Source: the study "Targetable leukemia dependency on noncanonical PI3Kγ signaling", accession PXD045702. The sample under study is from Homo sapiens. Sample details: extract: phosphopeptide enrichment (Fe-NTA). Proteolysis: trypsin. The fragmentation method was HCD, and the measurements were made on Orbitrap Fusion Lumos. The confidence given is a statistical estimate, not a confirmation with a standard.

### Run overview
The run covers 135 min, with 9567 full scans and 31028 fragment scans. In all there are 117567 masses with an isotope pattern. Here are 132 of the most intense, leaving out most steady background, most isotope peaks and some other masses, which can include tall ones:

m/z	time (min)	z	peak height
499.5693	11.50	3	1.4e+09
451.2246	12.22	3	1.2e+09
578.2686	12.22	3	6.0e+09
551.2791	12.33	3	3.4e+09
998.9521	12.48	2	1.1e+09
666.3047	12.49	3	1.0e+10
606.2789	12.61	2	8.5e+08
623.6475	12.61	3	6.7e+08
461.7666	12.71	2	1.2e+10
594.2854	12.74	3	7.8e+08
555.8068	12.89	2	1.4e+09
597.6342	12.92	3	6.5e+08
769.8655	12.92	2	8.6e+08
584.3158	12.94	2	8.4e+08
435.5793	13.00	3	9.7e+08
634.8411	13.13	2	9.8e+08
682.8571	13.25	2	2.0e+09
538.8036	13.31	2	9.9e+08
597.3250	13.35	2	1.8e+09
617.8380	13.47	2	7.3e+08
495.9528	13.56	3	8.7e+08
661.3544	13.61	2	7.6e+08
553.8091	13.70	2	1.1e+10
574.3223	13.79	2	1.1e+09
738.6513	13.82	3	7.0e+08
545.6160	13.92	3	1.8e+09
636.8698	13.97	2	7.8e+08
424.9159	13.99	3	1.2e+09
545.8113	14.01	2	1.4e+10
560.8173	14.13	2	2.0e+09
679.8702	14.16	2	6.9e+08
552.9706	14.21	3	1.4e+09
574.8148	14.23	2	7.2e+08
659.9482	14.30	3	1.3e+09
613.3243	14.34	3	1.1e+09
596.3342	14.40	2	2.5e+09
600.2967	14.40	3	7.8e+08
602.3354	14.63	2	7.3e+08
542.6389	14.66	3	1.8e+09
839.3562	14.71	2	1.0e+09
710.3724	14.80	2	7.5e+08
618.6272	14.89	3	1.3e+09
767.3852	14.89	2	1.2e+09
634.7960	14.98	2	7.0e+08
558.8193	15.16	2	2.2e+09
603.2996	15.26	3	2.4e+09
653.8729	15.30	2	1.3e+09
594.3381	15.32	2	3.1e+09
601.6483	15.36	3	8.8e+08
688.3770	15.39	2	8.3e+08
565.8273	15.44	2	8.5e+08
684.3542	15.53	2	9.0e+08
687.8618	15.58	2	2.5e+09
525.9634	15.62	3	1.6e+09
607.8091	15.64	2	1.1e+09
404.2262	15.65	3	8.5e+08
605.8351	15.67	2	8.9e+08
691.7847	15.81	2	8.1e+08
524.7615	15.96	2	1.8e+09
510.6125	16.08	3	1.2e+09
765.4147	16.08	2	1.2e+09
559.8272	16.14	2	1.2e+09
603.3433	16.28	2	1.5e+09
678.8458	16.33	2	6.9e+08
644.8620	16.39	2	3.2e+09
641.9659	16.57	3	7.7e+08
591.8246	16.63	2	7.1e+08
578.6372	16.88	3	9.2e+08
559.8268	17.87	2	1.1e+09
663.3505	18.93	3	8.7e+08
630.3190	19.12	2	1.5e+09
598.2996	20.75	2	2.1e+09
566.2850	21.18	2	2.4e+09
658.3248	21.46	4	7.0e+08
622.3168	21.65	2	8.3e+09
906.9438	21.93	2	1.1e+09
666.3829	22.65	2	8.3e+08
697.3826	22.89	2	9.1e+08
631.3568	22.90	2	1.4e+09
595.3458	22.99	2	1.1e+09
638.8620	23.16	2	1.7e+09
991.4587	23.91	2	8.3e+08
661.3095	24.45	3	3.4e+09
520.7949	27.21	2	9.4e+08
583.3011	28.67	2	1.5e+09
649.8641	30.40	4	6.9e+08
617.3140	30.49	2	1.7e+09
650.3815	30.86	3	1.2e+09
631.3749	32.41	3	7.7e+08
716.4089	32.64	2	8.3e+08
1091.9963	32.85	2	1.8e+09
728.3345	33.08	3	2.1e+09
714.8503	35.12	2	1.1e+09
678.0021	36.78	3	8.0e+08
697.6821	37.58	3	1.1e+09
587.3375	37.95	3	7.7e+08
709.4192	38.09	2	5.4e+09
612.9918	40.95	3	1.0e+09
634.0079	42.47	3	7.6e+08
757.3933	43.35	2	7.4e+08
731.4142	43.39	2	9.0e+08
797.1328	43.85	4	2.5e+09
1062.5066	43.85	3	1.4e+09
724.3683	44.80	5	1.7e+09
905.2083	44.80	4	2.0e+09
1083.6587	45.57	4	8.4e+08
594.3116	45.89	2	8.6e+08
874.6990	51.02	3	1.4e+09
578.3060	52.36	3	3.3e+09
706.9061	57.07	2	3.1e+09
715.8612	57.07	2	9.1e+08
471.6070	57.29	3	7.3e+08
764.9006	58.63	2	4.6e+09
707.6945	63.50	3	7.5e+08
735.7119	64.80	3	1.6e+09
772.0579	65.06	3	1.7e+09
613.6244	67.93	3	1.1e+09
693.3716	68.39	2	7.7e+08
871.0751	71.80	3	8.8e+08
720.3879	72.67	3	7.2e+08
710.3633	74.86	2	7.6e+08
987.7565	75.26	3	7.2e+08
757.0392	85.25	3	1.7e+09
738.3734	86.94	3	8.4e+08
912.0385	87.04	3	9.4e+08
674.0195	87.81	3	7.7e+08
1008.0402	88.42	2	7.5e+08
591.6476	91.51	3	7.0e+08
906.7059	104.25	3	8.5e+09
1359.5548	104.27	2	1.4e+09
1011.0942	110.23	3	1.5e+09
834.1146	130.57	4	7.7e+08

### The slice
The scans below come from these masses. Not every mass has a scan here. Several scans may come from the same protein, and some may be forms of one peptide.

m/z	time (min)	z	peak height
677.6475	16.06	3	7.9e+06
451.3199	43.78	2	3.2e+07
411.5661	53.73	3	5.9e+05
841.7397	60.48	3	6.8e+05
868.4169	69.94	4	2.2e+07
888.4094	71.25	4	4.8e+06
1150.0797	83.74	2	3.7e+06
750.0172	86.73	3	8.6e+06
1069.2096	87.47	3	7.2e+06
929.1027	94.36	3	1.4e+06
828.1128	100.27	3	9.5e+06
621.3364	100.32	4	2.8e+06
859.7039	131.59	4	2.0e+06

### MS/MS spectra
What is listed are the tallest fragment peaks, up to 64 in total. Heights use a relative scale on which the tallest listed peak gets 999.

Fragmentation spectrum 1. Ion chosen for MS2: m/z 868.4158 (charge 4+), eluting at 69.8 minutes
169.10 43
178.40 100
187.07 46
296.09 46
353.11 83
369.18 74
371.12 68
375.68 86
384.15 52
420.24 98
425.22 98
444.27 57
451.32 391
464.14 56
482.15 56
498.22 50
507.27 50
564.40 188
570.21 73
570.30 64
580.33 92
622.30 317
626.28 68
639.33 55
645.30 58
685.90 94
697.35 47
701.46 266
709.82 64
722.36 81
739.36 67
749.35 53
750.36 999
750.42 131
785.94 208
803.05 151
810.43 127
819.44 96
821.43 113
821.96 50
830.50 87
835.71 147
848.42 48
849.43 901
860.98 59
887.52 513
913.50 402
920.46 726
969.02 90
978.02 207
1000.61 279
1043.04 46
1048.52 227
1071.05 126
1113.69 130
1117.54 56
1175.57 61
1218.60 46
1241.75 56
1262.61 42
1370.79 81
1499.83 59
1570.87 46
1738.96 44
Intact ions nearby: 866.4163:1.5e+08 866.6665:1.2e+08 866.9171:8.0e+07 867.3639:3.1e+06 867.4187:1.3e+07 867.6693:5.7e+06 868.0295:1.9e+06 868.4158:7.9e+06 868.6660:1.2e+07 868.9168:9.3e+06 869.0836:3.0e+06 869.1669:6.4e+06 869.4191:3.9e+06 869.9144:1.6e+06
Suggested sequence: [TMTpro]-DSDQVAQS[Phospho]DGEESPAAEEQLLGEHIK[TMTpro]
Assignment confidence: 0.99
Protein: Protein transport protein Sec31A (SEC31A, O94979)
Marked peaks: internal PA (169.10), internal GE (187.07), internal PAAE (369.18), b1 (420.24), y5^2 (444.27), y1 (451.32), internal PAAEE (498.22), b2 (507.27), y2 (564.40), y13^3 (580.33), b3 (622.30), internal PAAEEQ (626.28), y9^2 (685.90), y3 (701.46), a4 (722.36), b4 (750.36), y10^2 (750.42), y11^2 (785.94), a5 (821.43), y4 (830.50), b5 (849.43), y13-H2O^2 (860.98), y5 (887.52), y14^2 (913.50), b6 (920.46), y15-H2O^2 (969.02), y15^2 (978.02), y6 (1000.61), b7 (1048.52), y17^2 (1071.05), y7 (1113.69), b8-H3PO4 (1117.54), y8 (1241.75), y21-H3PO4^2 (1262.61), y9 (1370.79), y10 (1499.83), y11 (1570.87), y13 (1738.96)

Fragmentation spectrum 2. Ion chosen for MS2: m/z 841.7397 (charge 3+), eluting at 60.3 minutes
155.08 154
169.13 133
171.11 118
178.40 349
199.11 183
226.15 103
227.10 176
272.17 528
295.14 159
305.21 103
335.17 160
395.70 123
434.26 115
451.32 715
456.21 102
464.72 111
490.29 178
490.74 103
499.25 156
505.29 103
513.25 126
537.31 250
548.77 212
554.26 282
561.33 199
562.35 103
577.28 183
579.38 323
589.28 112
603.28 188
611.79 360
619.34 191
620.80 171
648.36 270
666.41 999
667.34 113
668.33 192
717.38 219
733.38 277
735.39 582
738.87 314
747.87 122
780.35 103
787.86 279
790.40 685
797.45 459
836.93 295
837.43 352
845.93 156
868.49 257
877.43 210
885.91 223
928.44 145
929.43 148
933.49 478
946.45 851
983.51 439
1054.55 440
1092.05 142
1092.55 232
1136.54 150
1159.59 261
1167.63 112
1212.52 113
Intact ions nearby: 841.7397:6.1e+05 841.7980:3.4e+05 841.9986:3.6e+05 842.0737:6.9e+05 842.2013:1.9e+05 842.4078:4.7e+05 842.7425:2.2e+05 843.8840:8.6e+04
Suggested sequence: [TMTpro]-EANNGSS[Phospho]PAGSLADAMSQK[TMTpro]
Assignment confidence: 0.95
Protein: Signal transducer and activator of transcription 5B (STAT5B, P51692)
Marked peaks: whole tag (305.21), b1 (434.26), y1 (451.32), b2 (505.29), y2-NH3 (562.35), y2 (579.38), b3 (619.34), y3 (666.41), b4 (733.38), b5 (790.40), y4 (797.45), y5 (868.49), b6 (877.43), b7-H3PO4 (946.45), y6 (983.51), y7 (1054.55), y8 (1167.63), b9 (1212.52)

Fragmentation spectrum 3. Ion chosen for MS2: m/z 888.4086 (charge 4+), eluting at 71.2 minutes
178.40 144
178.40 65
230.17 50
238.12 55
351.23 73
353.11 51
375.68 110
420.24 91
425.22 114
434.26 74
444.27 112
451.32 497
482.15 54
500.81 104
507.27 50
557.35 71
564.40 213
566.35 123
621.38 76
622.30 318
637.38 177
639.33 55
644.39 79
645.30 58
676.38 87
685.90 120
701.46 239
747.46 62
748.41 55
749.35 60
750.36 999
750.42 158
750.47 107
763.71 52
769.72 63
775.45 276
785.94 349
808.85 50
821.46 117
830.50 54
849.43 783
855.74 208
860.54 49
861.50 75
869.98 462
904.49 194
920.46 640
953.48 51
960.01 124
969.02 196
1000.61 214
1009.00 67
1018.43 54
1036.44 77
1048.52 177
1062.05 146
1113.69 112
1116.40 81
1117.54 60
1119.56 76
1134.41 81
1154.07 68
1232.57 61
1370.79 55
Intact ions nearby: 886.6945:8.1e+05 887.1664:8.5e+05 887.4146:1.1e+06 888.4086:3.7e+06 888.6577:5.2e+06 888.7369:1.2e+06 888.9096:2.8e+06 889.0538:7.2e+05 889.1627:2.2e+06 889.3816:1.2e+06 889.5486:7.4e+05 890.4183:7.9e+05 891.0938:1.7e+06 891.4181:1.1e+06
Against scan 1, the neutral mass is about 79.97 Da heavier. Recurring here: scan 1's y4, y5^2, y6, y7, y9, y9^2, y10^2 and y11^2. Shifted by that mass, divided by the ion's charge: that scan's y14^2 to 953.48.
Suggested sequence: [TMTpro]-DSDQVAQS[Phospho]DGEES[Phospho]PAAEEQLLGEHIK[TMTpro]
Assignment confidence: 0.99
Protein: Protein transport protein Sec31A (SEC31A, O94979)
Marked peaks: y3^2 (351.23), b1 (420.24), y5^2 (444.27), y1 (451.32), y6^2 (500.81), b2 (507.27), y7^2 (557.35), y2 (564.40), y8^2 (621.38), b3 (622.30), y9^2 (685.90), y3 (701.46), b4 (750.36), y10^2 (750.42), y11^2 (785.94), y12^2 (821.46), y4 (830.50), b5 (849.43), y13^2 (869.98), y14-H3PO4^2 (904.49), b6 (920.46), y14^2 (953.48), y15-H3PO4^2 (969.02), y6 (1000.61), y15-H2O^2 (1009.00), b7 (1048.52), y17-H3PO4^2 (1062.05), y7 (1113.69), b8-H3PO4 (1117.54), y18-H3PO4^2 (1119.56), b9-H3PO4 (1232.57), y9 (1370.79)

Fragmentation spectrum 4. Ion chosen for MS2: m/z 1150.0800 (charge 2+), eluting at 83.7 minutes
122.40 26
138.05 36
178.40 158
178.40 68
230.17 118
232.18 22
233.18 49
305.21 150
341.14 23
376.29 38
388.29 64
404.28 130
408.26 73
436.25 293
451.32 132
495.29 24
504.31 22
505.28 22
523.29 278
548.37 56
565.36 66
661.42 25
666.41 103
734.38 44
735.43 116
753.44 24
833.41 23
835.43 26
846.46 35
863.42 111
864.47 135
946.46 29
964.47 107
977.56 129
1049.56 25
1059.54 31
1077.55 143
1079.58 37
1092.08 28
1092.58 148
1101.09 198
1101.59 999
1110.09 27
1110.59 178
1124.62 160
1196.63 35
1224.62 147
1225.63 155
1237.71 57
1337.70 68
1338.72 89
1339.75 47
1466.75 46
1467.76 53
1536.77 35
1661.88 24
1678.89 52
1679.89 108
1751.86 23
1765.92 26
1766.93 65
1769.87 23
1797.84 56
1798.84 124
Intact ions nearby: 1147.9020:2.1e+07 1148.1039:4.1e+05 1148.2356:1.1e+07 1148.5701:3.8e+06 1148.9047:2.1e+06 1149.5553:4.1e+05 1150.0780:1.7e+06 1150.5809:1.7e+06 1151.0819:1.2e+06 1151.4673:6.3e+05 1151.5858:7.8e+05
Suggested sequence: [TMTpro]-MSPNETLFLES[Phospho]TNK[TMTpro]
Assignment confidence: 0.98
Protein: Ras-related GTP-binding protein C (RRAGC, Q9HB90) (or a close relative)
Marked peaks: whole tag (305.21), internal PNE (341.14), a1 (408.26), b1 (436.25), y1 (451.32), a2 (495.29), b2-H2O (505.28), b2 (523.29), y2 (565.36), y3 (666.41), b4 (734.38), y4-H3PO4 (735.43), y4 (833.41), a5 (835.43), b5 (863.42), y5-H3PO4 (864.47), b6-H2O (946.46), b6 (964.47), y6-H3PO4 (977.56), a7 (1049.56), b7-H2O (1059.54), b7 (1077.55), p-H3PO4^2 (1101.09), y7-H3PO4 (1124.62), a8 (1196.63), b8 (1224.62), b8+i (1225.63), y8-H3PO4 (1237.71), b9 (1337.70), b9+i (1338.72), b10 (1466.75), b10+i (1467.76), y12-H3PO4 (1678.89), y13-H3PO4 (1765.92)

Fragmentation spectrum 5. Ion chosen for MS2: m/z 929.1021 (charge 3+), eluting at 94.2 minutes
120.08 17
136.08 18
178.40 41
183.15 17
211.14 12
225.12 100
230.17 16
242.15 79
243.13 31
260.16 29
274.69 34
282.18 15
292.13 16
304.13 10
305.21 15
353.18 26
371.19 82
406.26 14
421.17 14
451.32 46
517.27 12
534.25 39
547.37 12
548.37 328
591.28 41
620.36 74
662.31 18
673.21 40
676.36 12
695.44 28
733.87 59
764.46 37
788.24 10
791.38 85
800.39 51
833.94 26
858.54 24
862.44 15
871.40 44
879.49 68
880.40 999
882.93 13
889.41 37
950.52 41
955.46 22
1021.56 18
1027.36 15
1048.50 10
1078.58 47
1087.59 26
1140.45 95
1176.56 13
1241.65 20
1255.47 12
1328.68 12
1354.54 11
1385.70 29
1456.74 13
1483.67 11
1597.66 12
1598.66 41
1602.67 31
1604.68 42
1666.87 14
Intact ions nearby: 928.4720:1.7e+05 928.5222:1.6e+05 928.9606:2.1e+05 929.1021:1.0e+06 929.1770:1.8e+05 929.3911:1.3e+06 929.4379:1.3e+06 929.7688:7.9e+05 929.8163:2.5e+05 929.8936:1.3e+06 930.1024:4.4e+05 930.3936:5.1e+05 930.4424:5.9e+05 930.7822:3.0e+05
Suggested sequence: [Acetyl]-SLQYGAEETPLAGSYGAADS[Phospho]FPK[TMTpro]
Assignment confidence: 0.99
Protein: Ras-related GTP-binding protein C (RRAGC, Q9HB90)
Marked peaks: immonium F (120.08), immonium Y (136.08), b2-H2O (225.12), internal LAG (242.15), b2 (243.13), y2^2 (274.69), internal PLA (282.18), internal YGA (292.13), whole tag (305.21), b3-H2O (353.18), b3 (371.19), internal YGAE (421.17), y1 (451.32), b4 (534.25), y2 (548.37), b5 (591.28), b6 (662.31), y3 (695.44), y4-H3PO4 (764.46), y14-H3PO4^2 (833.94), y4 (862.44), y5-H3PO4 (879.49), y14^2 (882.93), y6-H3PO4 (950.52), y7-H3PO4 (1021.56), y6 (1048.50), y8-H3PO4 (1078.58), y8 (1176.56), y9-H3PO4 (1241.65), y10-H3PO4 (1328.68), y11-H3PO4 (1385.70), y12-H3PO4 (1456.74), y11 (1483.67), y14-H3PO4 (1666.87)

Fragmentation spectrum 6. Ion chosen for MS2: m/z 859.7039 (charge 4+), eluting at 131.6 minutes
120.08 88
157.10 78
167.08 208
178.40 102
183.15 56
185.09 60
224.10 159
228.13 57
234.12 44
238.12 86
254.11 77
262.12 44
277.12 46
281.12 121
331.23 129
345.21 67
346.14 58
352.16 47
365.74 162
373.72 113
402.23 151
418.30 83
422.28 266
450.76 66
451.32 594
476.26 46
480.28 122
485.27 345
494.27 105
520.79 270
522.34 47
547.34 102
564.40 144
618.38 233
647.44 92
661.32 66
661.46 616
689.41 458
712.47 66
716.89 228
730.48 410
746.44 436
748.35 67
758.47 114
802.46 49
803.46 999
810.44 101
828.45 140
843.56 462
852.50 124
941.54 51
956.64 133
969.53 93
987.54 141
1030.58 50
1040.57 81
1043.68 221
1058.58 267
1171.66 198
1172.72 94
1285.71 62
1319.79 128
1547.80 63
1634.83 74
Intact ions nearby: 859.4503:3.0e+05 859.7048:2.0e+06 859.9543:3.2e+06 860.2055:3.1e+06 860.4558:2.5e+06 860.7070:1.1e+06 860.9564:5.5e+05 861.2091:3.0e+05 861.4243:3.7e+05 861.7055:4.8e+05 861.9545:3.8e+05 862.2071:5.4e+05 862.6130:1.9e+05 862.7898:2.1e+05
Suggested sequence: [TMTpro]-LEAAGGPSALNFDSPSSLFESLIS[Phospho]PIK[TMTpro]
Assignment confidence: 0.99
Protein: Ribosomal oxygenase 2 (RIOX2, Q8IUF8)
Marked peaks: immonium F (120.08), internal PS-CO (157.10), internal PS-H2O (167.08), internal PS (185.09), internal LN (228.13), internal NF-CO (234.12), internal NF (262.12), internal FE (277.12), y3^2 (331.23), y4-H3PO4^2 (365.74), b1 (418.30), y5-H3PO4^2 (422.28), y1 (451.32), y7-H3PO4^2 (522.34), b2 (547.34), y2 (564.40), b3 (618.38), internal PSSLFE (661.32), y3 (661.46), b4 (689.41), y4-H3PO4 (730.48), b5 (746.44), b6 (803.46), y4-H2O (810.44), y4 (828.45), y5-H3PO4 (843.56), y13-H3PO4^2 (852.50), y5 (941.54), y6-H3PO4 (956.64), b8-H2O (969.53), b8 (987.54), a9 (1030.58), b9-H2O (1040.57), y7-H3PO4 (1043.68), b9 (1058.58), b10 (1171.66), y8-H3PO4 (1172.72), b11 (1285.71), y9-H3PO4 (1319.79), b13 (1547.80), b14 (1634.83)

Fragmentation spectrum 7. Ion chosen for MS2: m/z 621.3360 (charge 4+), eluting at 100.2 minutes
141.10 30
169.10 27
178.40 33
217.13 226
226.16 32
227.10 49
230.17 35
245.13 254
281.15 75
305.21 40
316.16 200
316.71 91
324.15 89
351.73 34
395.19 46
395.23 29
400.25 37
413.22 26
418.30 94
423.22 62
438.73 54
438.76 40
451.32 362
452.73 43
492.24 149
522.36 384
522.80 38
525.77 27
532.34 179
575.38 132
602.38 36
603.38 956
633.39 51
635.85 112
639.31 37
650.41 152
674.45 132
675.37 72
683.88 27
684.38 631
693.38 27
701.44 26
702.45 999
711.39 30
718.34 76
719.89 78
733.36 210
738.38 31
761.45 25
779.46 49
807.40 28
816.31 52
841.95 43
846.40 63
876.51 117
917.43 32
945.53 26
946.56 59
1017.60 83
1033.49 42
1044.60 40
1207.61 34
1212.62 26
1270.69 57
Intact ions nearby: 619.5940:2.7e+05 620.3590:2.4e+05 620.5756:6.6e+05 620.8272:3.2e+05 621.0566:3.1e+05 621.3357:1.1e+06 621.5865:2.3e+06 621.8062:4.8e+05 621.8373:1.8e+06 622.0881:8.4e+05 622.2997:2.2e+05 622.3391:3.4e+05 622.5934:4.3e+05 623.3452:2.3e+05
Suggested sequence: [TMTpro]-LGGAVPFAPPEVS[Phospho]PEQAK[TMTpro]
Assignment confidence: 0.99
Protein: Uncharacterized protein FLJ45252 (Q6ZSR9)
Marked peaks: internal AP-CO (141.10), internal AP (169.10), internal PF-CO (217.13), y1^2 (226.16), internal PE (227.10), internal PF (245.13), whole tag (305.21), internal PFA (316.16), internal PPE (324.15), internal APPE (395.19), internal PFAP (413.22), b1 (418.30), internal PPEV (423.22), y5^2 (438.76), y1 (451.32), y2 (522.36), y7-H3PO4^2 (522.80), b3 (532.34), a4 (575.38), b4 (603.38), y3-NH3 (633.39), y9-H3PO4^2 (635.85), internal PFAPPE (639.31), y3 (650.41), a5 (674.45), y10-H3PO4^2 (684.38), b5 (702.45), y11-H3PO4^2 (719.89), y10^2 (733.36), y4-H2O (761.45), y4 (779.46), y13-H3PO4^2 (841.95), y5 (876.51), y6-H3PO4 (945.53), b7 (946.56), b8 (1017.60), y7-H3PO4 (1044.60), y9-H3PO4 (1270.69)

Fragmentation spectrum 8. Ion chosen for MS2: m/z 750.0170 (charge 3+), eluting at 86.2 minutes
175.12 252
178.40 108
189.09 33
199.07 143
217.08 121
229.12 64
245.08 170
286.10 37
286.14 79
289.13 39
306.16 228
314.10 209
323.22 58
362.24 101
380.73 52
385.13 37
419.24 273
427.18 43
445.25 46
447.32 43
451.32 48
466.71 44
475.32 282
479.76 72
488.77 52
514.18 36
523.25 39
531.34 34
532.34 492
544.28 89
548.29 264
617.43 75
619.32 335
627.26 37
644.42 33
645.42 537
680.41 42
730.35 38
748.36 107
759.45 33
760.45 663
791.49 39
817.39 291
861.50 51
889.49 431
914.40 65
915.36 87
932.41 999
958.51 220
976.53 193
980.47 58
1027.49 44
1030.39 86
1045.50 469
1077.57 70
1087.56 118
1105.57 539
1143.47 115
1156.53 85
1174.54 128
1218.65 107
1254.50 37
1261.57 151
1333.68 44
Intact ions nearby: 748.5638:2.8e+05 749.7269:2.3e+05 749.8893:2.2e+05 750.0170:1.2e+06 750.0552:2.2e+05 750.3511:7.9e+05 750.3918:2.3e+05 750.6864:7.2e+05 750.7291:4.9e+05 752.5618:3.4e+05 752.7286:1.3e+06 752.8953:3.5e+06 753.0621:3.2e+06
Suggested sequence: [TMTpro]-GIGLDESELDS[Phospho]EAELMR
Assignment confidence: 0.99
Protein: Trimethylguanosine synthase (TGS1, Q96RS0)
Marked peaks: y1 (175.12), internal ES-CO (189.09), internal ES-H2O (199.07), internal ES (217.08), internal LD (229.12), internal DE (245.08), internal GLD (286.14), y2-NH3 (289.13), y2 (306.16), b1 (362.24), y3 (419.24), a2 (447.32), y8-H3PO4^2 (466.71), b2 (475.32), y9-H3PO4^2 (523.25), b3 (532.34), y4 (548.29), a4 (617.43), y5 (619.32), b4 (645.42), y6-H2O (730.35), y6 (748.36), b5 (760.45), y7-H3PO4 (817.39), a6 (861.50), b6 (889.49), y7 (915.36), y8-H3PO4 (932.41), b7-H2O (958.51), b7 (976.53), y8 (1030.39), y9-H3PO4 (1045.50), a8 (1077.57), b8-H2O (1087.56), b8 (1105.57), y9 (1143.47), y10-H3PO4 (1174.54), b9 (1218.65), y10-H2O (1254.50), y11-H3PO4 (1261.57), b10 (1333.68)

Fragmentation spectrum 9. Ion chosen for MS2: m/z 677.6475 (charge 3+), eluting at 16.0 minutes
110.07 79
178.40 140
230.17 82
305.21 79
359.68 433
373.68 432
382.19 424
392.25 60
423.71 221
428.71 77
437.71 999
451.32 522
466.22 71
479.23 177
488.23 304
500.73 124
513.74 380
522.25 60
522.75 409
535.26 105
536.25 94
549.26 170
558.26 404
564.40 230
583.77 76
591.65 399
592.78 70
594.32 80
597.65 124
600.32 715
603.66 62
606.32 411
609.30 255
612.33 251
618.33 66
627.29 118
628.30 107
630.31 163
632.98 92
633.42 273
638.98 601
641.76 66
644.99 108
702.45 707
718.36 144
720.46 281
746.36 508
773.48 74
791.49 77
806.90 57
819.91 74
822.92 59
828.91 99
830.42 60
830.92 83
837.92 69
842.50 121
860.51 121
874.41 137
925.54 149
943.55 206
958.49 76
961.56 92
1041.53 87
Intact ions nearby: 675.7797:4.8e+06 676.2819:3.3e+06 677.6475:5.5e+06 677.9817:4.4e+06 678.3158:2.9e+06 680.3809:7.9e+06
Suggested sequence: [TMTpro]-SC[Carbamidomethyl]GHQTS[Phospho]ASS[Phospho]LK[TMTpro]
Assignment confidence: 0.75
Runners-up: [TMTpro]-SC[Carbamidomethyl]GHQTS[Phospho]AS[Phospho]SLK[TMTpro], 0.20; [TMTpro]-SC[Carbamidomethyl]GHQT[Phospho]SASS[Phospho]LK[TMTpro], 0.05
Protein: Ras-related GTP-binding protein C (RRAGC, Q9HB90)
Marked peaks (first sequence): immonium H (110.07), whole tag (305.21), b4^2 (373.68), b1 (392.25), b5-H2O^2 (428.71), b5^2 (437.71), y1 (451.32), b6-H2O^2 (479.23), b6^2 (488.23), b7-H3PO4^2 (522.75), b8-H3PO4^2 (558.26), y2 (564.40), b3 (609.30), y3-H3PO4 (633.42), b9-H2O^2 (641.76), p-H3PO4^3 (644.99), a4 (718.36), y4-H3PO4 (720.46), b4 (746.36), y5-H3PO4 (791.49), b5 (874.41), y6-H3PO4 (958.49)

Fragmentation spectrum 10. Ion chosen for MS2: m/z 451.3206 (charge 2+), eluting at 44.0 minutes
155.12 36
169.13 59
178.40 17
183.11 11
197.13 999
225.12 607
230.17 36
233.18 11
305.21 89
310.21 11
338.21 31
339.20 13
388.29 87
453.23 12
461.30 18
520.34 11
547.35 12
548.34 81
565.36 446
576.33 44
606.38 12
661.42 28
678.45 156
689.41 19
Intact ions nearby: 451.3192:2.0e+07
Suggested sequence: none found

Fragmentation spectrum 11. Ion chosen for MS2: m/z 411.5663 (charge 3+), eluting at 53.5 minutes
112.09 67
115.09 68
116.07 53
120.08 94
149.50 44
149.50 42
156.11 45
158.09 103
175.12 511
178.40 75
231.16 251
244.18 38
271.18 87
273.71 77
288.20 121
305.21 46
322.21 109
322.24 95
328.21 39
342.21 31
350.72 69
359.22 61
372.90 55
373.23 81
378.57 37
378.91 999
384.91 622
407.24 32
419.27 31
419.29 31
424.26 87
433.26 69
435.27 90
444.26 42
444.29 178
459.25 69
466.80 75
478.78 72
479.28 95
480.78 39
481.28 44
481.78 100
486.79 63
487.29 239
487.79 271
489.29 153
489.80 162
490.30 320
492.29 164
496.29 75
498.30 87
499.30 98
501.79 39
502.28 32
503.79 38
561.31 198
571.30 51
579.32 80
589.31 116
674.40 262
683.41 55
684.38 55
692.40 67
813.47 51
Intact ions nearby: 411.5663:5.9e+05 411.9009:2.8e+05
Suggested sequence: [TMTpro]-RLS[Phospho]GFLR
Assignment confidence: 0.99
Protein: Ribosomal oxygenase 2 (RIOX2, Q8IUF8)
Marked peaks: immonium R-NH3 (112.09), immonium F (120.08), y1-NH3 (158.09), y1 (175.12), b1^2 (231.16), y2-NH3 (271.18), y2 (288.20), whole tag (305.21), b3-H3PO4^2 (322.21), b4-H3PO4^2 (350.72), p-H3PO4^3 (378.91), b5-H3PO4^2 (424.26), y3 (435.27), y4 (492.29), y5-H3PO4 (561.31), y6-H3PO4 (674.40)

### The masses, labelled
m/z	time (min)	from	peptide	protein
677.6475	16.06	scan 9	[TMTpro]-SC[Carbamidomethyl]GHQTS[Phospho]ASS[Phospho]LK[TMTpro] (site uncertain)	RRAGC
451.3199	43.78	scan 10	unassigned	-
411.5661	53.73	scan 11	[TMTpro]-RLS[Phospho]GFLR	RIOX2
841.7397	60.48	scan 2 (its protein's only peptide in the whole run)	[TMTpro]-EANNGSS[Phospho]PAGSLADAMSQK[TMTpro]	STAT5B (rests on one peptide)
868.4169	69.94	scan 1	[TMTpro]-DSDQVAQS[Phospho]DGEESPAAEEQLLGEHIK[TMTpro]	SEC31A
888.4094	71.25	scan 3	[TMTpro]-DSDQVAQS[Phospho]DGEES[Phospho]PAAEEQLLGEHIK[TMTpro]	SEC31A
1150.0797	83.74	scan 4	[TMTpro]-MSPNETLFLES[Phospho]TNK[TMTpro]	RRAGC (or a close relative)
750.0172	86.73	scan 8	[TMTpro]-GIGLDESELDS[Phospho]EAELMR	TGS1
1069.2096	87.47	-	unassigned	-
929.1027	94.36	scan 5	[Acetyl]-SLQYGAEETPLAGSYGAADS[Phospho]FPK[TMTpro]	RRAGC
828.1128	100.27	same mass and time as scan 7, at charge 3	[TMTpro]-LGGAVPFAPPEVS[Phospho]PEQAK[TMTpro]	Uncharacterized protein FLJ45252 (Q6ZSR9)
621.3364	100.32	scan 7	[TMTpro]-LGGAVPFAPPEVS[Phospho]PEQAK[TMTpro]	Uncharacterized protein FLJ45252 (Q6ZSR9)
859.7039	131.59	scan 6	[TMTpro]-LEAAGGPSALNFDSPSSLFESLIS[Phospho]PIK[TMTpro]	RIOX2

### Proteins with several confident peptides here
- Scans 4, 5 and 9: 3 peptides of Ras-related GTP-binding protein C (RRAGC, Q9HB90). These scans cover residues 2-24, 85-98 and 376-387 of its 399 residues. 1 of the peptides could also come from a close relative.
- Scans 6 and 11: 2 peptides of Ribosomal oxygenase 2 (RIOX2, Q8IUF8). These scans cover residues 24-50 and 307-313 of its 465 residues.